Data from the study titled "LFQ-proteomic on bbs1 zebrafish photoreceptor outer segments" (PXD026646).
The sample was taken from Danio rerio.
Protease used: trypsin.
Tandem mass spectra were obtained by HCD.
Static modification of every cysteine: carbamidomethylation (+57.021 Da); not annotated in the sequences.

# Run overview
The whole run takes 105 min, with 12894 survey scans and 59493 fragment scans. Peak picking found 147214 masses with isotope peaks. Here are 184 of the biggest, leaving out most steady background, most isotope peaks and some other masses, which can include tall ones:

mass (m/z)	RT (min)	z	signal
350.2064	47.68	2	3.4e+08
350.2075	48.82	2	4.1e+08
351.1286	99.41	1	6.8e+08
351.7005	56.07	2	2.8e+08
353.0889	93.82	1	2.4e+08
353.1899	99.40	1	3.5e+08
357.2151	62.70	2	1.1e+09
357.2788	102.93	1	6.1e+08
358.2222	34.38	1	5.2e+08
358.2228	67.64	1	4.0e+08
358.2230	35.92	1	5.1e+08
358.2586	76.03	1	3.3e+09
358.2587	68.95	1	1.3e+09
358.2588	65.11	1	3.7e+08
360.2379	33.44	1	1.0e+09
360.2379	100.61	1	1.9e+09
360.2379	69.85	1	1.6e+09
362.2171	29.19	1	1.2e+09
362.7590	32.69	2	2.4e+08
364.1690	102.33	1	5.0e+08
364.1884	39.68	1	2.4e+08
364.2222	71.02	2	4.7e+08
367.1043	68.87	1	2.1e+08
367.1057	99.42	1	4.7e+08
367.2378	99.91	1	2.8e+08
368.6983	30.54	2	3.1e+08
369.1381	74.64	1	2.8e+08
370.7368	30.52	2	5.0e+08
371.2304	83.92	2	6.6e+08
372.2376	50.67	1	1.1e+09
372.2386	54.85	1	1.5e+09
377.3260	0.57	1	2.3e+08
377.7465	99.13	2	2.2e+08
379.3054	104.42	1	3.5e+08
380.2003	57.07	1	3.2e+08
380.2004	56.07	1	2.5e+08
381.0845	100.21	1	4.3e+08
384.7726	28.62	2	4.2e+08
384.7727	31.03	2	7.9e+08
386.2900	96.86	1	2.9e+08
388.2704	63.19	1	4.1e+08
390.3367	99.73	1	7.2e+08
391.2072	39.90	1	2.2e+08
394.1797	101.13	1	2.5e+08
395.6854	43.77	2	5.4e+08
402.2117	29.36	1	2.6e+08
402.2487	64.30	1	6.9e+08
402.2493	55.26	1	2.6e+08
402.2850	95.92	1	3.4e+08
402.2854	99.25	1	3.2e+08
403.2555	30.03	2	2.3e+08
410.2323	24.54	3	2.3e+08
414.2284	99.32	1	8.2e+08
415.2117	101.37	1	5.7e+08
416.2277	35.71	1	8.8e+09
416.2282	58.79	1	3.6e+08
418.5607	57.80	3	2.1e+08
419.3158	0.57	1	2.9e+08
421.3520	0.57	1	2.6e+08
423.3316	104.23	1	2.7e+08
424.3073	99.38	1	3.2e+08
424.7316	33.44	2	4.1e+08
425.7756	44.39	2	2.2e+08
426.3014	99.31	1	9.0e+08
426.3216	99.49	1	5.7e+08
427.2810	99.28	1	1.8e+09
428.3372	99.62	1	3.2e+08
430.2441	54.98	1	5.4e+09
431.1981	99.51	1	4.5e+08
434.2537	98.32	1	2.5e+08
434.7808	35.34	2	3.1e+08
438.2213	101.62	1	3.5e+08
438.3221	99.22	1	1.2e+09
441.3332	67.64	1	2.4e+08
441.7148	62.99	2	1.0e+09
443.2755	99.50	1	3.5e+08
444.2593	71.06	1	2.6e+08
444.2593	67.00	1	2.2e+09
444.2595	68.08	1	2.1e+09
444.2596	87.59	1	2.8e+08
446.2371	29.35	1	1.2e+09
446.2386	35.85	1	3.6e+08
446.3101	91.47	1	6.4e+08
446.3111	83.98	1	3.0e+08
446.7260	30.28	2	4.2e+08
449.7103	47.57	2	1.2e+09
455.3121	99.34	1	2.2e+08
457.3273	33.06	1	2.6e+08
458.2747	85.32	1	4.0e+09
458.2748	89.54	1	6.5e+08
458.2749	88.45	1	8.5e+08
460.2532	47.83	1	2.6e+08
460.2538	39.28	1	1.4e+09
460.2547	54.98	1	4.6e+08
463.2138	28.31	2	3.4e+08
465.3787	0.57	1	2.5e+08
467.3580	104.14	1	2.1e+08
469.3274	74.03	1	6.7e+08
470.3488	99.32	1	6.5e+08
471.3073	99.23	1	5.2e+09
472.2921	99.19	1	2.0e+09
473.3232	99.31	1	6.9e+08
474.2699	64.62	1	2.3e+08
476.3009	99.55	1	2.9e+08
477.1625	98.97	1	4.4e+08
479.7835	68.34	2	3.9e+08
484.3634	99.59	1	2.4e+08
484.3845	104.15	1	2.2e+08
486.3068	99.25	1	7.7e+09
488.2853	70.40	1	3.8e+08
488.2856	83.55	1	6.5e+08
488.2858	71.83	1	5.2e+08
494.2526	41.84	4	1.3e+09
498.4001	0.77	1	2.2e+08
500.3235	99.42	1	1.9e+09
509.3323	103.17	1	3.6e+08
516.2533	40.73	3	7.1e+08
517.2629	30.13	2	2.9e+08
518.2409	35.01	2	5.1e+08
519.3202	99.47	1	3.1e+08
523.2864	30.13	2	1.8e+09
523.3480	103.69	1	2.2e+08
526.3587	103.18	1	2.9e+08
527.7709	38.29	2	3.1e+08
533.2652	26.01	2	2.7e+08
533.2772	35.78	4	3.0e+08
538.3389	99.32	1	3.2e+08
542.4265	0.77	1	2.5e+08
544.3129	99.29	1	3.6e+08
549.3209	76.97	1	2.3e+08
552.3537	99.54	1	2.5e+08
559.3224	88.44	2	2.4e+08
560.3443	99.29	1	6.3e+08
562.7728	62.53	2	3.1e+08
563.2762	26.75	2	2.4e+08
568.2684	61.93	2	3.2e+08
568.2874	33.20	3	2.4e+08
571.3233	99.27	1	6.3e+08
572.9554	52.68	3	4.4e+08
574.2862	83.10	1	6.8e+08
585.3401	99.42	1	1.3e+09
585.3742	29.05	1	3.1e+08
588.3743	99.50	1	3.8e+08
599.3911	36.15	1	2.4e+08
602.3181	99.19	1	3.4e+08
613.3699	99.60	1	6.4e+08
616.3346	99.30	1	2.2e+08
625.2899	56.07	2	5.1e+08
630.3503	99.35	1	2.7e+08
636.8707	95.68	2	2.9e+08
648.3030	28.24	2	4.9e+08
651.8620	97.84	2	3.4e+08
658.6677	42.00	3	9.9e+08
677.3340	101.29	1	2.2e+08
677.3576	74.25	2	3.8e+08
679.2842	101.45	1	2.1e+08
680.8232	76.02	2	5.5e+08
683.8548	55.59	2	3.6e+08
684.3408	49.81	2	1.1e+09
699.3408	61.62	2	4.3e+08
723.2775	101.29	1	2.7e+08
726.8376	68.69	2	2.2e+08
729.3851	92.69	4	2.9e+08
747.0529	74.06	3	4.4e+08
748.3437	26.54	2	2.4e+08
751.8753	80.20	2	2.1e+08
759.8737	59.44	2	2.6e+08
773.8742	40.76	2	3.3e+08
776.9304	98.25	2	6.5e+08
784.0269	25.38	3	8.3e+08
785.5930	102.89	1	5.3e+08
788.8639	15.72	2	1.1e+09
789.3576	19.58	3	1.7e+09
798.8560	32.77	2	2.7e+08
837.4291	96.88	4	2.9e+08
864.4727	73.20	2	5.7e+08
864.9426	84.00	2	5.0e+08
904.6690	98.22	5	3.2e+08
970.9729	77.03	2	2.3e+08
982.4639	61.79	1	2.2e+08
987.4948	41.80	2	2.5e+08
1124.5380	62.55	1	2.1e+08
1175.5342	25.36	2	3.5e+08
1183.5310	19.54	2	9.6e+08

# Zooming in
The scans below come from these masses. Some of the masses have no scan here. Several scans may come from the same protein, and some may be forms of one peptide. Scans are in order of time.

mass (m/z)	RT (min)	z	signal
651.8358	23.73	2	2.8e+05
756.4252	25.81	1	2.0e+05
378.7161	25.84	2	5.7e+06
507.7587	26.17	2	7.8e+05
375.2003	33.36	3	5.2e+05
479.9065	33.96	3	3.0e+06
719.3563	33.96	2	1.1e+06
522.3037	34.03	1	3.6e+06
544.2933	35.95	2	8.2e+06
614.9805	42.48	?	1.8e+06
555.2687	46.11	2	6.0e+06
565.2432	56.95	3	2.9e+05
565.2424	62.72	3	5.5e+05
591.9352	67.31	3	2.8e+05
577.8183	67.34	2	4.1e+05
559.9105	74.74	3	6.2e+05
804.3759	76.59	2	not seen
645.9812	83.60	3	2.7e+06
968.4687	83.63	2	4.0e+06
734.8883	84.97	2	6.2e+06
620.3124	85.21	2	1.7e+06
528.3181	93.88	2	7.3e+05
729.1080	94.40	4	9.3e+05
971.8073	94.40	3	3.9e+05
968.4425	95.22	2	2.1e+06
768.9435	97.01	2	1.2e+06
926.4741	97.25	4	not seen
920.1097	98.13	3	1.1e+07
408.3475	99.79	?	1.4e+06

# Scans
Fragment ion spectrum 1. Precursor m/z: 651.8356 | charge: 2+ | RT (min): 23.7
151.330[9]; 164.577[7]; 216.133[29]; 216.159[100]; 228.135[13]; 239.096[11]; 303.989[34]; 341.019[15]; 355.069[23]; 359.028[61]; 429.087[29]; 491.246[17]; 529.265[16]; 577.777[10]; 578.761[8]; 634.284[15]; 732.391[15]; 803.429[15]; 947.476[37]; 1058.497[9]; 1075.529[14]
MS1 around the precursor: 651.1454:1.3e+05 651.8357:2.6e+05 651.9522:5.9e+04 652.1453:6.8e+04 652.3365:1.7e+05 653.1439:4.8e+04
Interpreted peaks: {"228.135": "b(2)", "491.246": "y(5)", "529.265": "y(11)-18^2+", "732.391": "y(7)", "803.429": "y(8)", "947.476": "y(10)", "1058.497": "y(11)-17", "1075.529": "y(11)"}
Call: LNQGSALQTEGGK
ID confidence: high, 90%
Source protein: Iron-sulfur cluster assembly factor IBA57, mitochondrial (iba57, B8JMH0)

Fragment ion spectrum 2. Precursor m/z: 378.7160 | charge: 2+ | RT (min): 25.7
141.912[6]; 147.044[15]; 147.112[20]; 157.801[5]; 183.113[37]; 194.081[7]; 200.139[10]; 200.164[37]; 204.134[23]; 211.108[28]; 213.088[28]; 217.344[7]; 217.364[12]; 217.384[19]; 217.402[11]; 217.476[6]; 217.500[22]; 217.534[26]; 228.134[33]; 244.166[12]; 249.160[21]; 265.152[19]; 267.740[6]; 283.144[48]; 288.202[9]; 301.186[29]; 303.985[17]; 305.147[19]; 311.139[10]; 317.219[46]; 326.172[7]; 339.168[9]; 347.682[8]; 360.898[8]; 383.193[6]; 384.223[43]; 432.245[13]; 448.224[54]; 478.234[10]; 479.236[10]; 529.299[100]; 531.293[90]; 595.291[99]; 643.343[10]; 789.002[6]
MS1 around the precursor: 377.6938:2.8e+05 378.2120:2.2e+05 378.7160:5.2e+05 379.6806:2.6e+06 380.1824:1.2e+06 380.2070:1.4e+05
Interpreted peaks: {"147.112": "y(1)", "200.139": "a(2)", "204.134": "y(2)", "211.108": "b(2)-17", "228.134": "b(2)", "265.152": "y(5)^2+", "317.219": "y(3)", "326.172": "int. PDI", "383.193": "int. PDIG", "432.245": "y(4)", "529.299": "y(5)", "643.343": "y(6)"}
Call: LNPDIGK
ID confidence: very high, 99%
Source protein: L-lactate dehydrogenase B-B chain (ldhbb, Q6DGK2)

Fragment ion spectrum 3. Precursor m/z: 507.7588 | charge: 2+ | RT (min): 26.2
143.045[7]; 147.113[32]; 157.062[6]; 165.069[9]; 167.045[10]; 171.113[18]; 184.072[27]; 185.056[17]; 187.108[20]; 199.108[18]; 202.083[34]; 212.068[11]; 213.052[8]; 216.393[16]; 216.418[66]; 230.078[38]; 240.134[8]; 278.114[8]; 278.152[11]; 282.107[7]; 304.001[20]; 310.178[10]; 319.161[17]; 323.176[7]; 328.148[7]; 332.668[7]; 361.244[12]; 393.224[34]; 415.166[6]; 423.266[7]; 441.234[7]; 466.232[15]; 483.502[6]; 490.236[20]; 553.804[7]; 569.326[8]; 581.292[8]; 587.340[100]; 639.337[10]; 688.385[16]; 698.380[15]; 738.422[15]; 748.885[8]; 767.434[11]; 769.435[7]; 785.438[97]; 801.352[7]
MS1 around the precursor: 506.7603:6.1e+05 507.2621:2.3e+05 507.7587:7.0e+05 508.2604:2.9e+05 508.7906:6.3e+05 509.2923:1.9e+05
Interpreted peaks: {"147.113": "y(1)", "171.113": "int. PT-28", "199.108": "int. PT", "202.083": "a(2)", "212.068": "b(2)-18", "213.052": "b(2)-17", "230.078": "b(2)", "328.148": "int. TPE", "361.244": "y(3)", "393.224": "y(7)^2+", "441.234": "int. PETL", "569.326": "y(5)-18", "587.340": "y(5)", "639.337": "int. PTPETL", "688.385": "y(6)", "767.434": "y(7)-18", "785.438": "y(7)"}
Call: NDPTPETLK
ID confidence: very high, 99%
Source protein: Cathepsin D (ctsd, Q8AWD9)

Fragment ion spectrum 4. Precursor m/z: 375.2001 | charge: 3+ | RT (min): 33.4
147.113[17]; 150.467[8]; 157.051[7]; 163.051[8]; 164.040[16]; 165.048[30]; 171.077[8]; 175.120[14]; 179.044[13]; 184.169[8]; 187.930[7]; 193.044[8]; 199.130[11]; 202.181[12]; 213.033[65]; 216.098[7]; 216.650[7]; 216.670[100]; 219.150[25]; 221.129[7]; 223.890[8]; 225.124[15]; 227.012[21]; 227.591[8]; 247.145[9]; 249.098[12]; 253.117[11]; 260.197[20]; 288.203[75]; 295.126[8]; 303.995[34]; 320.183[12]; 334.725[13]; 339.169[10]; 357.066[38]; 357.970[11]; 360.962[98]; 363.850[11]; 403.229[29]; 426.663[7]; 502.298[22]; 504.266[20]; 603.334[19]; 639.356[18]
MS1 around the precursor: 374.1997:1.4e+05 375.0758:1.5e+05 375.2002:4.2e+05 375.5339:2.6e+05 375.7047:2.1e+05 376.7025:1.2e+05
Interpreted peaks: {"175.120": "y(1)", "216.098": "a(2)", "288.203": "y(2)", "320.183": "y(5)^2+", "339.169": "b(3)-18", "403.229": "y(3)", "502.298": "y(4)", "639.356": "y(5)"}
Call: NELQHVDLR
ID confidence: very high, 99%
Source protein: WD repeat-containing protein 11 (wdr11, F1QEB7)

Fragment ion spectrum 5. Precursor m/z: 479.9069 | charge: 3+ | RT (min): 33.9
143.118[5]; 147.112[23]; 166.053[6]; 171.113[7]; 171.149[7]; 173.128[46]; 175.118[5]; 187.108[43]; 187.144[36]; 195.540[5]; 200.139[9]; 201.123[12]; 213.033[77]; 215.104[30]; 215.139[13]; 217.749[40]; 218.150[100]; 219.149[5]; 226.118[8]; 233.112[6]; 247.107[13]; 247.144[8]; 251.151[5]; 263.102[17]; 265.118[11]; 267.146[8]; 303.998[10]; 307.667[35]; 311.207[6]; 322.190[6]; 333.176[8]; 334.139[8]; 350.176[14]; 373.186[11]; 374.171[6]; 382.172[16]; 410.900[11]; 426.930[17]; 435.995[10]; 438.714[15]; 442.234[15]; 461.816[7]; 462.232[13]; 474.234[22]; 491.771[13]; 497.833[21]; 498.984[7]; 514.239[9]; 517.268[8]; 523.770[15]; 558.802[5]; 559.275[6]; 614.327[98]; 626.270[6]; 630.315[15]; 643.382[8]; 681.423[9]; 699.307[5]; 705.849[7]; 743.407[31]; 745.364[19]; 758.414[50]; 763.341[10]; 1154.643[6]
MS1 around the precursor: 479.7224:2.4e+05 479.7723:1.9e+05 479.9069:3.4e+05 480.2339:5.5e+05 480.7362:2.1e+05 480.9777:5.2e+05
Interpreted peaks: {"147.112": "y(1)", "187.108": "y(2)-17", "265.118": "a(2)", "350.176": "y(7)-64^2+", "374.171": "b(3)-18", "382.172": "y(7)^2+", "438.714": "y(8)^2+", "442.234": "y(9)-64^2+", "474.234": "y(9)^2+", "491.771": "y(10)-64^2+", "523.770": "y(10)^2+", "626.270": "y(6)", "763.341": "y(7)"}
Call: EYVVALHM[+15.9949]TSSGK
ID confidence: high, 90%
Source protein: Recoverin 3 (rcvrn3, Q1LUD3)

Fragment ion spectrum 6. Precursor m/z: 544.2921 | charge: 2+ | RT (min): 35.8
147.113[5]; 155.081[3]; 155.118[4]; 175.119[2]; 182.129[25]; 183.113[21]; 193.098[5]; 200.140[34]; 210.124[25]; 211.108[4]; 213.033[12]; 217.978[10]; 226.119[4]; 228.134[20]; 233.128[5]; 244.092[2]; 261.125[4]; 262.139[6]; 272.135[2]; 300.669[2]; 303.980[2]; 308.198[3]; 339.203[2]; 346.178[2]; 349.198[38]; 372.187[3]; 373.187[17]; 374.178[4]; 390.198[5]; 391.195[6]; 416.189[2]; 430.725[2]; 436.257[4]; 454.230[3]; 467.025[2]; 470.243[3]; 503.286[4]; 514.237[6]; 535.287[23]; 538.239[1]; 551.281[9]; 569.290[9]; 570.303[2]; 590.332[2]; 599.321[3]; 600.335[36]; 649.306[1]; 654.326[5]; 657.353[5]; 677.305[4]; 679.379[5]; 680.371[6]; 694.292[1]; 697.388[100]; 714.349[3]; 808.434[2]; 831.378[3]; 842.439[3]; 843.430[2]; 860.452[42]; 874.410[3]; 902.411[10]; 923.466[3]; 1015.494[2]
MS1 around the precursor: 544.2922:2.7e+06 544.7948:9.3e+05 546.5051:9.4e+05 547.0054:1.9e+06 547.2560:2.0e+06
Interpreted peaks: {"147.113": "y(1)", "200.140": "a(2)", "210.124": "b(2)-18", "211.108": "b(2)-17", "228.134": "b(2)", "233.128": "int. YP-28", "244.092": "int. QD", "261.125": "int. YP", "262.139": "y(2)", "300.669": "y(5)^2+", "308.198": "int. PPL", "339.203": "int. PLQ", "349.198": "y(6)^2+", "372.187": "y(3)-18", "373.187": "b(3)-18", "390.198": "y(3)", "391.195": "b(3)", "430.725": "y(7)^2+", "436.257": "int. PPLQ", "454.230": "int. PLQD", "470.243": "b(4)-18", "503.286": "y(4)", "535.287": "prec-18^2+", "551.281": "int. PPLQD", "600.335": "y(5)", "679.379": "y(6)-18", "680.371": "b(6)-18", "697.388": "y(6)", "808.434": "b(7)-18", "842.439": "y(7)-18", "843.430": "y(7)-17", "860.452": "y(7)", "923.466": "b(8)-18"}
Call: QVYPPLQDK
ID confidence: very high, 99%
Source protein: S-arrestin (sagb, Q4V8R0)

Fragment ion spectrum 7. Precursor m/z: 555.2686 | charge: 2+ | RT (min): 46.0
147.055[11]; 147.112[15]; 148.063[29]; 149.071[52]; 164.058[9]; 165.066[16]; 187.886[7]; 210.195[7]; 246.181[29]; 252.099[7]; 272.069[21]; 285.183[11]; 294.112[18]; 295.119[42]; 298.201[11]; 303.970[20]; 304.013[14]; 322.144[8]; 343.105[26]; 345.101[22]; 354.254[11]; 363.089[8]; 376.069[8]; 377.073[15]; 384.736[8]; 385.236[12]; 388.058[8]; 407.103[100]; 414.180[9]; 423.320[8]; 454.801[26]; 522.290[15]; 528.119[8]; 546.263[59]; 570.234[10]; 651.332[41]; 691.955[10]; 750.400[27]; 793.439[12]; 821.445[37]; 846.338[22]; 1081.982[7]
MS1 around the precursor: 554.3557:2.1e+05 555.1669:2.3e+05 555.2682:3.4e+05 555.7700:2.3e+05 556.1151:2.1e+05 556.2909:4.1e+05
Interpreted peaks: {"147.112": "y(1)", "246.181": "y(2)", "272.069": "b(2)-17", "343.105": "b(3)-17", "522.290": "y(4)", "546.263": "prec-18^2+", "570.234": "b(5)-18", "651.332": "y(5)", "750.400": "y(6)", "846.338": "b(7)-18"}
Call: QCAVEFEVK
ID confidence: very high, 99%
Source protein: S-arrestin (sagb, Q4V8R0)

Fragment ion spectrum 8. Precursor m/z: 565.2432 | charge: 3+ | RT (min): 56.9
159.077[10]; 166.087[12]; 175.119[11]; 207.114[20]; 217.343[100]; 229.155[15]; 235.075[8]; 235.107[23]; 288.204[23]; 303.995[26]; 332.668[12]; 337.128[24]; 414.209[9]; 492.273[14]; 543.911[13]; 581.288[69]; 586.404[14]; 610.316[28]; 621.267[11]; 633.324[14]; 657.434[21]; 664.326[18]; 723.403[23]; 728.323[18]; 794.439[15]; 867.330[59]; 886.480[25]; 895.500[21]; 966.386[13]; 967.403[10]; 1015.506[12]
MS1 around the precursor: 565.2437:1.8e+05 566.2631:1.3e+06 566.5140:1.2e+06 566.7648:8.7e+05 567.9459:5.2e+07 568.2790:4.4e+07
Interpreted peaks: {"175.119": "y(1)", "543.911": "prec-64^3+", "581.288": "y(5)", "621.267": "b(5)", "664.326": "y(6)-64", "728.323": "y(6)", "867.330": "b(7)"}
Call: YGREDMDVM[+15.9949]GMAFR
ID confidence: high, 90%
Source protein: S-arrestin (sagb, Q4V8R0)

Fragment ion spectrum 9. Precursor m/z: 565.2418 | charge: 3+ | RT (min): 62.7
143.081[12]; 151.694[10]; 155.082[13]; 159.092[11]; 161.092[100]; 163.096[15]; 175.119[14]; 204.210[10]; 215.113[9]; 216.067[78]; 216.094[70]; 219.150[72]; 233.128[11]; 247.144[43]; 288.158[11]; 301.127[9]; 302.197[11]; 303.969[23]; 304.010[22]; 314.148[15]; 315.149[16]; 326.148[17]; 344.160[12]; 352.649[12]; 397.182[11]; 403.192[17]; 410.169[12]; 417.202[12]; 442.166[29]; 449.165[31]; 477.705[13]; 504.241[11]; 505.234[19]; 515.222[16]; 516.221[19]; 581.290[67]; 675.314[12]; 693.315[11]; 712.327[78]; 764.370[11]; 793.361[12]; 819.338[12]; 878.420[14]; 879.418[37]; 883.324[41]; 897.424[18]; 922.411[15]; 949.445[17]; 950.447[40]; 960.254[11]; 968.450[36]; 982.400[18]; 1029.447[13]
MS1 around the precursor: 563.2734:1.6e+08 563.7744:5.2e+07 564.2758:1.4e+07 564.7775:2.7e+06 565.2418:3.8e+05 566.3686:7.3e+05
Interpreted peaks: {"175.119": "y(1)", "442.166": "b(7)^2+", "581.290": "y(5)", "712.327": "y(6)", "883.324": "b(7)", "982.400": "b(8)"}
Call: YGREDM[+15.9949]DVMGMAFR
ID confidence: high, 90%
Source protein: S-arrestin (sagb, Q4V8R0)

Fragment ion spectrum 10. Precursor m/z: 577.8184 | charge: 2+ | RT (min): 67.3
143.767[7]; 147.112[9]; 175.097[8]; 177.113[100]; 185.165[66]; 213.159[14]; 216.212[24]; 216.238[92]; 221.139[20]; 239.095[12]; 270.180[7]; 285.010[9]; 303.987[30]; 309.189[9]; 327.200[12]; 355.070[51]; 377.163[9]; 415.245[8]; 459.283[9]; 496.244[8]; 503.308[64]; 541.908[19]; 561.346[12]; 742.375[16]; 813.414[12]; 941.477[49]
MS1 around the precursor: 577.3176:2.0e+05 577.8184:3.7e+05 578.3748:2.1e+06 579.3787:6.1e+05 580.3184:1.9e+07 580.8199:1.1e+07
Interpreted peaks: {"147.112": "y(1)", "185.165": "a(2)", "213.159": "b(2)", "270.180": "b(3)", "496.244": "y(4)", "742.375": "y(6)", "813.414": "y(7)", "941.477": "y(9)"}
Call: LVGAAFVDYAK via the M+1 peak
ID confidence: very high, 99%
Source protein: WD repeat-containing protein 11 (wdr11, F1QEB7)

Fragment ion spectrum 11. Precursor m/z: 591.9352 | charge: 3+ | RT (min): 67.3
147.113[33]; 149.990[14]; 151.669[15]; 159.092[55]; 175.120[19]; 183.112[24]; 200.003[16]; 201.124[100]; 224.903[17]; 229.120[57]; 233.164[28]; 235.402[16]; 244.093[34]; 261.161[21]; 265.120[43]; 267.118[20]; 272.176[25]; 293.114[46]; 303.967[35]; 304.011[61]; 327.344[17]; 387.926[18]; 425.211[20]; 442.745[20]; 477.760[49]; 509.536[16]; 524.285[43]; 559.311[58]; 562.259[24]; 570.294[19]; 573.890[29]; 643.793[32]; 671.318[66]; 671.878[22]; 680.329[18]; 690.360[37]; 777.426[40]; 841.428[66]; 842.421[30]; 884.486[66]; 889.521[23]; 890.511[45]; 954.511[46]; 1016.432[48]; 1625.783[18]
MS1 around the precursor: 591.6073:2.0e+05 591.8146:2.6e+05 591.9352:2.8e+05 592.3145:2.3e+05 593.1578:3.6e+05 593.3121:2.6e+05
Interpreted peaks: none made
Call: no reliable match

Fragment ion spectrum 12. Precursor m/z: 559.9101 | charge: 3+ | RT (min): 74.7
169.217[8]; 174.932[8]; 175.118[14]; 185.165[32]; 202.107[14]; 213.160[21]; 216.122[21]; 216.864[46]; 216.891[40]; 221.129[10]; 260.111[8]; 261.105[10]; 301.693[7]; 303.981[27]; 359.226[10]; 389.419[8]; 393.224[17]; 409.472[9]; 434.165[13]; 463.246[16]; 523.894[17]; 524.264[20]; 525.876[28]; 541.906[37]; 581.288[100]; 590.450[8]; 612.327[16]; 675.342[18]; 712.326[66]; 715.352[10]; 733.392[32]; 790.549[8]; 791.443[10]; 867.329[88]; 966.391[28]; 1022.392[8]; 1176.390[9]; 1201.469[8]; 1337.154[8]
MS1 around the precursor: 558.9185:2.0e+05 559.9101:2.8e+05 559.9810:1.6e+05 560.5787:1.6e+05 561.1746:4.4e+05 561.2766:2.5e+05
Compared with scan 9, the neutral mass is about 16.00 Da lighter. Recurring here: that scan's y(1), y(5) and y(6). Moved by the same mass, divided by the ion's charge: that scan's b(7) to 867.329, b(7)^2+ to 434.165, b(8) to 966.391.
Interpreted peaks: {"175.118": "y(1)", "393.224": "y(3)", "434.165": "b(7)^2+", "524.264": "y(4)", "581.288": "y(5)", "712.326": "y(6)", "867.329": "b(7)", "966.391": "b(8)"}
Call: YGREDMDVMGMAFR
ID confidence: high, 90%
Source protein: S-arrestin (sagb, Q4V8R0)

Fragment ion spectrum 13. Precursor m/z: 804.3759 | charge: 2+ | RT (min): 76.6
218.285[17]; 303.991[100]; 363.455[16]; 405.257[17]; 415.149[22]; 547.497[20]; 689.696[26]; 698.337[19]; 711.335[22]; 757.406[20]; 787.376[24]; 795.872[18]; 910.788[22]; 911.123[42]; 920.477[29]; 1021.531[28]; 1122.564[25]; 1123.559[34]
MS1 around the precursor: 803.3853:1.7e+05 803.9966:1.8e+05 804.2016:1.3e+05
Interpreted peaks: {"415.149": "b(4)", "698.337": "y(12)^2+", "757.406": "y(6)", "795.872": "prec-17^2+", "920.477": "y(7)", "1021.531": "y(8)", "1122.564": "y(9)", "1123.559": "y(9) isotope"}
Call: PDSDATTYAQHVFR
ID confidence: high, 90%
Source protein: Recoverin 3 (rcvrn3, Q1LUD3)

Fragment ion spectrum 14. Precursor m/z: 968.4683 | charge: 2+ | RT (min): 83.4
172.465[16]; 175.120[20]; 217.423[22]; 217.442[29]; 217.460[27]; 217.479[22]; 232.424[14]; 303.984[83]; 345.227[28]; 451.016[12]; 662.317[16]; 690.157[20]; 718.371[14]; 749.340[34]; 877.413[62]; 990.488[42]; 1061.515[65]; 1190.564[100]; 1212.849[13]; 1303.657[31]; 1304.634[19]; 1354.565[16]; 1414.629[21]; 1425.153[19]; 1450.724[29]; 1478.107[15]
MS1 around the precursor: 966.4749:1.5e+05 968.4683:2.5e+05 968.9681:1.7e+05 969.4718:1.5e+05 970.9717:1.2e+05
Interpreted peaks: {"175.120": "y(1)", "345.227": "y(3)", "662.317": "y(6)", "749.340": "y(7)", "877.413": "y(8)", "990.488": "y(9)", "1061.515": "y(10)", "1190.564": "y(11)", "1303.657": "y(12)", "1450.724": "y(13)"}
Call: VAEGEFIEAIQSSDDGLR
ID confidence: very high, 99%
Source protein: Recoverin 3 (rcvrn3, Q1LUD3)

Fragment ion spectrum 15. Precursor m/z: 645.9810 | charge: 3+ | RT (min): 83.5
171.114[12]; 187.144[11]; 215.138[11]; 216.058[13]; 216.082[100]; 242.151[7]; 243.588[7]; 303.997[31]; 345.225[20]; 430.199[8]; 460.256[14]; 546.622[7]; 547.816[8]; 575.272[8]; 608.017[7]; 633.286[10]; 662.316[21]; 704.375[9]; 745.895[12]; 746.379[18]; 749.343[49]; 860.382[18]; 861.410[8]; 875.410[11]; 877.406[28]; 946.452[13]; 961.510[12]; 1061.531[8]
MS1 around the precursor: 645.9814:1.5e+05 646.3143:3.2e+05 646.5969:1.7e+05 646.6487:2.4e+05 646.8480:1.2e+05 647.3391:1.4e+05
The same neutral mass as scan 14, in a different charge state and at about the same time. The peaks in common include scan 14's y(3), y(6), y(7), y(8) and y(10).
Interpreted peaks: {"171.114": "b(2)", "242.151": "int. IQ", "345.225": "y(3)", "430.199": "y(8)-18^2+", "460.256": "y(4)", "575.272": "y(5)", "633.286": "b(6)", "662.316": "y(6)", "746.379": "b(7)", "749.343": "y(7)", "860.382": "y(8)-17", "875.410": "b(8)", "877.406": "y(8)", "946.452": "b(9)", "1061.531": "y(10)"}
Call: VAEGEFIEAIQSSDDGLR
ID confidence: very high, 99%
Source protein: Recoverin 3 (rcvrn3, Q1LUD3)

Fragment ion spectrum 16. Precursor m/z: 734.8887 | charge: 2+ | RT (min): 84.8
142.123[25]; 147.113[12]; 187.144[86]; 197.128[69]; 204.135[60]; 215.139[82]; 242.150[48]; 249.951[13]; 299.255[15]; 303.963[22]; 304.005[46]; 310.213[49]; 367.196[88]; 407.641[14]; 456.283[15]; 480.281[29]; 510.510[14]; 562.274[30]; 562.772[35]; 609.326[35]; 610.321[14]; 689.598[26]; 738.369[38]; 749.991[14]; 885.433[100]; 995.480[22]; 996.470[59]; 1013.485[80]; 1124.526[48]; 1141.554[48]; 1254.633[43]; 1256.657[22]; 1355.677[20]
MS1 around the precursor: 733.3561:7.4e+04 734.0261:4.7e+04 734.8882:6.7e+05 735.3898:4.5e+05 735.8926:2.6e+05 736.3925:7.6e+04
Interpreted peaks: {"147.113": "y(1)", "187.144": "a(2)", "197.128": "b(2)-18", "204.135": "y(2)", "215.139": "b(2)", "242.150": "int. LQ", "310.213": "b(3)-18", "367.196": "y(3)", "456.283": "b(4)", "480.281": "y(4)", "562.274": "y(9)-18^2+", "562.772": "y(9)-17^2+", "609.326": "y(5)", "738.369": "y(6)", "885.433": "y(7)", "995.480": "y(8)-18", "996.470": "y(8)-17", "1013.485": "y(8)", "1124.526": "y(9)-17", "1141.554": "y(9)", "1254.633": "y(10)", "1355.677": "y(11)"}
Call: ITLQQFEEIYGK
ID confidence: very high, 99%
Source protein: Recoverin 3 (rcvrn3, Q1LUD3)

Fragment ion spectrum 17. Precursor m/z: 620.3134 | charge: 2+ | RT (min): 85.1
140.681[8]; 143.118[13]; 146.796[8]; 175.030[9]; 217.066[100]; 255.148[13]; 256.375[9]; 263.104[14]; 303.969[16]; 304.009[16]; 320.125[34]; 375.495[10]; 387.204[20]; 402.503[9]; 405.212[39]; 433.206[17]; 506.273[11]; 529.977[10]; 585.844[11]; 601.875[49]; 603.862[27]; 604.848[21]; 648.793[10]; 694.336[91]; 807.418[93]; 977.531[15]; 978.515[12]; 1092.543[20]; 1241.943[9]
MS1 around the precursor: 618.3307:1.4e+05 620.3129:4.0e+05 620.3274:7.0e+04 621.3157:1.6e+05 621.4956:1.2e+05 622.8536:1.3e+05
Interpreted peaks: {"255.148": "y(2)-17", "263.104": "b(2)", "320.125": "b(3)", "405.212": "a(4)", "433.206": "b(4)", "506.273": "y(4)", "694.336": "y(6)", "807.418": "y(7)", "977.531": "y(9)", "1092.543": "y(10)"}
Call: FDGILGMAYPR
ID confidence: very high, 99%
Source protein: Cathepsin D (ctsd, Q8AWD9)

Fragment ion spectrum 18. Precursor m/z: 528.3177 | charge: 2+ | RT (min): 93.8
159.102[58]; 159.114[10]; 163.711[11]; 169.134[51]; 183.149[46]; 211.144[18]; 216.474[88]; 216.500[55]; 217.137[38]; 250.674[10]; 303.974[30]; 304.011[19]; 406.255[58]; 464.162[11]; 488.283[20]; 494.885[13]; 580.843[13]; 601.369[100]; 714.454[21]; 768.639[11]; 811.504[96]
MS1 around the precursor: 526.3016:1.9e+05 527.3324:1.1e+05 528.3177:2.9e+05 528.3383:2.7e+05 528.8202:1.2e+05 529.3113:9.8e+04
Interpreted peaks: {"183.149": "int. PI-28", "211.144": "int. PI", "217.137": "a(2)", "406.255": "y(7)^2+", "488.283": "y(4)", "601.369": "y(5)", "714.454": "y(6)", "811.504": "y(7)"}
Call: LMPILEAIR
ID confidence: very high, 99%
Source protein: Apolipoprotein A-Ib (apoa1b, A0A0R4IKF0)

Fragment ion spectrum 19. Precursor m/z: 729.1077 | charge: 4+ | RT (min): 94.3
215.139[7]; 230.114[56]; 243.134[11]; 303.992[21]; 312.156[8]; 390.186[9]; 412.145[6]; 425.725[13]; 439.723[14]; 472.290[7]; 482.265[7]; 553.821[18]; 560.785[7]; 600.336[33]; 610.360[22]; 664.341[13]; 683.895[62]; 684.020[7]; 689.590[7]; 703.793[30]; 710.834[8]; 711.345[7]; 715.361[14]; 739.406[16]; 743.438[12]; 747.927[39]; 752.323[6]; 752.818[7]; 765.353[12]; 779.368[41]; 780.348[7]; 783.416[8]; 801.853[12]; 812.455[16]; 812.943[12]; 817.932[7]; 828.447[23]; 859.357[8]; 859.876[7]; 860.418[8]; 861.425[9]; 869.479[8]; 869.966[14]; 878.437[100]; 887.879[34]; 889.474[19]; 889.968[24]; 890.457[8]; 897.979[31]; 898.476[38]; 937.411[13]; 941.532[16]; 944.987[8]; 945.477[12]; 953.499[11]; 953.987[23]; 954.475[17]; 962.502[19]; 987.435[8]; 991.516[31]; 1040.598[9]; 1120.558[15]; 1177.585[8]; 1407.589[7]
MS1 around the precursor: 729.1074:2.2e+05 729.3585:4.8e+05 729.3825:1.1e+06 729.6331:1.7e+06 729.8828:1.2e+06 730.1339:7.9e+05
Interpreted peaks: {"600.336": "y(5)", "703.793": "b(11)^2+", "715.361": "y(6)", "752.323": "b(12)^2+", "752.818": "b(12)^2+ isotope", "801.853": "b(13)^2+", "828.447": "y(7)", "887.879": "b(15)^2+", "937.411": "b(16)^2+", "941.532": "y(8)", "1040.598": "y(9)"}
Call: RDFVDHCDFVDPVDGVVLIDPEQVK
ID confidence: high, 90%
Source protein: S-arrestin (sagb, Q4V8R0)

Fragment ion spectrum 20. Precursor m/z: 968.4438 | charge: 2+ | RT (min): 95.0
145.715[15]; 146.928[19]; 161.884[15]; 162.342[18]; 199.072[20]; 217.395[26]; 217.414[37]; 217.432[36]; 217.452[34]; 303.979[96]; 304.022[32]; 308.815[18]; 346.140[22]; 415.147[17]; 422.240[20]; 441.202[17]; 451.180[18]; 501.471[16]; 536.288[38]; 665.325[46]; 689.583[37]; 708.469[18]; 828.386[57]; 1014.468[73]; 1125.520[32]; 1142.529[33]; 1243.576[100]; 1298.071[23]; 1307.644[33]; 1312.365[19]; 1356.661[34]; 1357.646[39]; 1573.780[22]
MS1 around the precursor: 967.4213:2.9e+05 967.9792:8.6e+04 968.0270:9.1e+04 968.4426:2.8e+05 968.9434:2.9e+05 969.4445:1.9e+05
Interpreted peaks: {"346.140": "b(3)-18", "422.240": "y(3)", "451.180": "b(4)", "536.288": "y(4)", "665.325": "y(5)", "828.386": "y(6)", "1014.468": "y(7)", "1142.529": "y(8)", "1243.576": "y(9)", "1356.661": "y(10)"}
Call: FSESEITQWYENFQK
ID confidence: very high, 99%
Source protein: Recoverin 3 (rcvrn3, Q1LUD3)

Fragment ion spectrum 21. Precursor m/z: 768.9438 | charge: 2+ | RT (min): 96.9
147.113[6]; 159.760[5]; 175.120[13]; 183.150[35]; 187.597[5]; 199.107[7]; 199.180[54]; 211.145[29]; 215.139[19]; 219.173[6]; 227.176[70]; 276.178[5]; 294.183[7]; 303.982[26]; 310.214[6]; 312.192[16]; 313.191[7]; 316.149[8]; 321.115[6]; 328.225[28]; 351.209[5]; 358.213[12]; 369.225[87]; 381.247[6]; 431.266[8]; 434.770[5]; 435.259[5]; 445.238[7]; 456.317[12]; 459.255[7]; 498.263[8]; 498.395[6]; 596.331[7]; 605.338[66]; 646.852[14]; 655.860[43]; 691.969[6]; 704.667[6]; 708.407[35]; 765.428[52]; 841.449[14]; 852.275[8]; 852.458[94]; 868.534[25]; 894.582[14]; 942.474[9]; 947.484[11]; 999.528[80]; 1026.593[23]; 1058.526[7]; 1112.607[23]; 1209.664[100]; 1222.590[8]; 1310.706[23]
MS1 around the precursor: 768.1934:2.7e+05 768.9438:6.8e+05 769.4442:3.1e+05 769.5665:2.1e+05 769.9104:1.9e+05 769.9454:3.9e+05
Interpreted peaks: {"175.120": "y(1)", "183.150": "int. PL-28", "199.107": "int. TP", "199.180": "a(2)", "211.145": "int. PL", "215.139": "int. IT", "227.176": "b(2)", "294.183": "int. ITP-18", "310.214": "b(3)-18", "312.192": "int. ITP", "328.225": "b(3)", "358.213": "int. PLF", "369.225": "y(3)", "498.263": "y(4)", "596.331": "y(11)-18^2+", "605.338": "y(11)^2+", "646.852": "y(12)-18^2+", "655.860": "y(12)^2+", "708.407": "y(6)", "765.428": "y(7)", "852.458": "y(8)", "999.528": "y(9)", "1112.607": "y(10)", "1209.664": "y(11)", "1310.706": "y(12)"}
Call: LITPLFSGPLEPPR
ID confidence: very high, 99%
Source protein: L-lactate dehydrogenase B-B chain (ldhbb, Q6DGK2)

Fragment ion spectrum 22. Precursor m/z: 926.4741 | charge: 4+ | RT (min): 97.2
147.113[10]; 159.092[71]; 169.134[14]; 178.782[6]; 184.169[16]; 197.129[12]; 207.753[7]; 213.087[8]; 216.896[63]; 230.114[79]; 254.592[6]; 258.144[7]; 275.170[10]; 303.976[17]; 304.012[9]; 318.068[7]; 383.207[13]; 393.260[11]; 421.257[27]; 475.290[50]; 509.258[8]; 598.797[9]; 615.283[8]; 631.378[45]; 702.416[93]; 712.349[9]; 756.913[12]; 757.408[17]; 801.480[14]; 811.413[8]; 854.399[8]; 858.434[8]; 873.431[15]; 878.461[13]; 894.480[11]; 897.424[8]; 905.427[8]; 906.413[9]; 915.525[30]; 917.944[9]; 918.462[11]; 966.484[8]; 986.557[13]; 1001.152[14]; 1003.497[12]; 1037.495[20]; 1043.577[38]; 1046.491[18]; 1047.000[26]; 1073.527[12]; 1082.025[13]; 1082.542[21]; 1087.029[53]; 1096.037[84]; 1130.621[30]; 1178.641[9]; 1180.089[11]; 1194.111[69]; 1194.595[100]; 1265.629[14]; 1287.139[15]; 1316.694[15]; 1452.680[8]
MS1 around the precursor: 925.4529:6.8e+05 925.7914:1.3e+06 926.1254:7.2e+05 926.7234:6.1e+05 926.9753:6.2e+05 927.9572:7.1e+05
Interpreted peaks: {"147.113": "y(1)", "159.092": "imm W", "169.134": "int. VP-28", "197.129": "int. VP", "258.144": "y(2)-17", "275.170": "y(2)", "383.207": "int. PVW", "393.260": "a(4)", "421.257": "b(4)", "475.290": "y(4)", "598.797": "b(11)^2+", "631.378": "y(6)", "702.416": "y(7)", "756.913": "y(15)^2+", "757.408": "y(15)^2+ isotope", "801.480": "y(8)", "858.434": "b(24)^3+", "873.431": "b(16)^2+", "915.525": "y(9)", "986.557": "y(10)", "1001.152": "b(29)^3+", "1037.495": "b(20)-18^2+", "1043.577": "y(11)", "1046.491": "b(20)^2+", "1047.000": "b(20)^2+ isotope", "1087.029": "b(21)-18^2+", "1096.037": "b(21)^2+", "1130.621": "y(12)", "1194.111": "b(23)^2+", "1287.139": "b(24)^2+", "1316.694": "y(13)"}
Call: LGIHPSSFNGWILGEHGDSSVPVWSGANVAGVSLQK
ID confidence: high, 90%
Source protein: L-lactate dehydrogenase B-B chain (ldhbb, Q6DGK2)

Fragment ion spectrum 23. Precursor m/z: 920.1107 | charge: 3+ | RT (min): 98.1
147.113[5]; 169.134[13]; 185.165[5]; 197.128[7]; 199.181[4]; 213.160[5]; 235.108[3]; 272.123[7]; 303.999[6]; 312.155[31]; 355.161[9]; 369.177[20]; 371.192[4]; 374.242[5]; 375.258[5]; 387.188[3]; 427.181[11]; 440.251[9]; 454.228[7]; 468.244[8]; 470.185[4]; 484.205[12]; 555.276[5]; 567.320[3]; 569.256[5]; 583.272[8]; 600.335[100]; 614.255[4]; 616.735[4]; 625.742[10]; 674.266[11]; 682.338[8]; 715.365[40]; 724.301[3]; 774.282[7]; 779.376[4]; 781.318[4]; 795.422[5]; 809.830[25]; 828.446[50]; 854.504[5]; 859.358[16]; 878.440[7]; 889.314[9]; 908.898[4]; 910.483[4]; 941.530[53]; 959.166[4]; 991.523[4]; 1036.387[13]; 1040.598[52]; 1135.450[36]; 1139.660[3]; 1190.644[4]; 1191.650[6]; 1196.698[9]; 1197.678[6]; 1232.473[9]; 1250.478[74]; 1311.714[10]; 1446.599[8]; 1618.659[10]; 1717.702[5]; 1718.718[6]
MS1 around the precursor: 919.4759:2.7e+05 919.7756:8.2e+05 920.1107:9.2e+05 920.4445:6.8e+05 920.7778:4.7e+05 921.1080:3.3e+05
Interpreted peaks: {"147.113": "y(1)", "169.134": "int. PV-28", "185.165": "int. VL-28", "197.128": "int. PV", "213.160": "int. VL", "235.108": "a(2)", "272.123": "int. VDG", "312.155": "int. VDP", "355.161": "int. PEQ", "369.177": "int. PVDG", "371.192": "int. VDGV", "374.242": "y(3)", "427.181": "int. DPVD", "454.228": "int. PEQV", "468.244": "int. PVDGV", "470.185": "int. DPEQ", "600.335": "y(5)", "614.255": "b(5)", "616.735": "b(10)-18^2+", "625.742": "b(10)^2+", "674.266": "b(11)^2+", "715.365": "y(6)", "774.282": "b(6)", "781.318": "b(13)^2+", "809.830": "b(14)^2+", "828.446": "y(7)", "859.358": "b(15)^2+", "889.314": "b(7)", "908.898": "b(16)^2+", "941.530": "y(8)", "1036.387": "b(8)", "1040.598": "y(9)", "1135.450": "b(9)", "1139.660": "y(10)", "1196.698": "y(11)", "1232.473": "b(10)-18", "1250.478": "b(10)", "1311.714": "y(12)", "1446.599": "b(12)", "1618.659": "b(14)", "1717.702": "b(15)", "1718.718": "b(15) isotope"}
Call: DFVDHCDFVDPVDGVVLIDPEQVK via the M+1 peak
ID confidence: very high, 99%
Source protein: S-arrestin (sagb, Q4V8R0)

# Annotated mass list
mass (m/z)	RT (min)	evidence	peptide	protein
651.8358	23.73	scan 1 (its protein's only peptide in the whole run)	LNQGSALQTEGGK	iba57 (rests on one peptide)
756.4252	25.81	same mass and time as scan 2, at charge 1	LNPDIGK	ldhbb
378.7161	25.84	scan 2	LNPDIGK	ldhbb
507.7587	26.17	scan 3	NDPTPETLK	ctsd
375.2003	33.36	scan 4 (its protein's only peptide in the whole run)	NELQHVDLR	wdr11 (rests on one peptide)
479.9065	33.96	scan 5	EYVVALHM[+15.9949]TSSGK	rcvrn3
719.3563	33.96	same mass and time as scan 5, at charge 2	EYVVALHM[+15.9949]TSSGK	rcvrn3
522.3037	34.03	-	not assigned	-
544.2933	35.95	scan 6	QVYPPLQDK	sagb
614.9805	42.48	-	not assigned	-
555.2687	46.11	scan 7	QCAVEFEVK	sagb
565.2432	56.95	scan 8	YGREDMDVM[+15.9949]GMAFR	sagb
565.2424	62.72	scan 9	YGREDM[+15.9949]DVMGMAFR	sagb
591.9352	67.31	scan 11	not assigned	-
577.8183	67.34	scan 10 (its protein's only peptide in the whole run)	LVGAAFVDYAK via the M+1 peak	wdr11 (rests on one peptide)
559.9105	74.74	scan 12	YGREDMDVMGMAFR	sagb
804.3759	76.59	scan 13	PDSDATTYAQHVFR	rcvrn3
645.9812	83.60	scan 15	VAEGEFIEAIQSSDDGLR	rcvrn3
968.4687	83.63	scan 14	VAEGEFIEAIQSSDDGLR	rcvrn3
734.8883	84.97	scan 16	ITLQQFEEIYGK	rcvrn3
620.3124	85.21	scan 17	FDGILGMAYPR	ctsd
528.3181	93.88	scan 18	LMPILEAIR	apoa1b
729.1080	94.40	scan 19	RDFVDHCDFVDPVDGVVLIDPEQVK	sagb
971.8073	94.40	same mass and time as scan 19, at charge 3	RDFVDHCDFVDPVDGVVLIDPEQVK	sagb
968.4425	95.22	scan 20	FSESEITQWYENFQK	rcvrn3
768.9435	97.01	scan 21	LITPLFSGPLEPPR	ldhbb
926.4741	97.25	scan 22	LGIHPSSFNGWILGEHGDSSVPVWSGANVAGVSLQK	ldhbb
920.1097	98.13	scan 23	DFVDHCDFVDPVDGVVLIDPEQVK via the M+1 peak	sagb
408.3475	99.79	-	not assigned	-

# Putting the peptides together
- Scans 2, 21 and 22: 3 peptides of L-lactate dehydrogenase B-B chain (ldhbb, Q6DGK2). These scans cover residues 8-21 and 179-221 of its 334 residues.
- Scans 3 and 17: 2 peptides of Cathepsin D (ctsd, Q8AWD9). These scans cover residues 61-69 and 181-191 of its 398 residues.
- Scans 4 and 10: 2 peptides of WD repeat-containing protein 11 (wdr11, F1QEB7). These scans cover residues 550-558 and 1176-1186 of its 1239 residues.
- Scans 5, 13, 14, 15, 16 and 20: 5 peptides of Recoverin 3 (rcvrn3, Q1LUD3). These scans cover residues 23-37, 44-55, 58-71, 85-97 and 167-184 of its 191 residues.
- Scans 6, 7, 8, 9, 12, 19 and 23: 5 peptides of S-arrestin (sagb, Q4V8R0). These scans cover residues 24-48, 62-75, 84-92 and 139-147 of its 176 residues.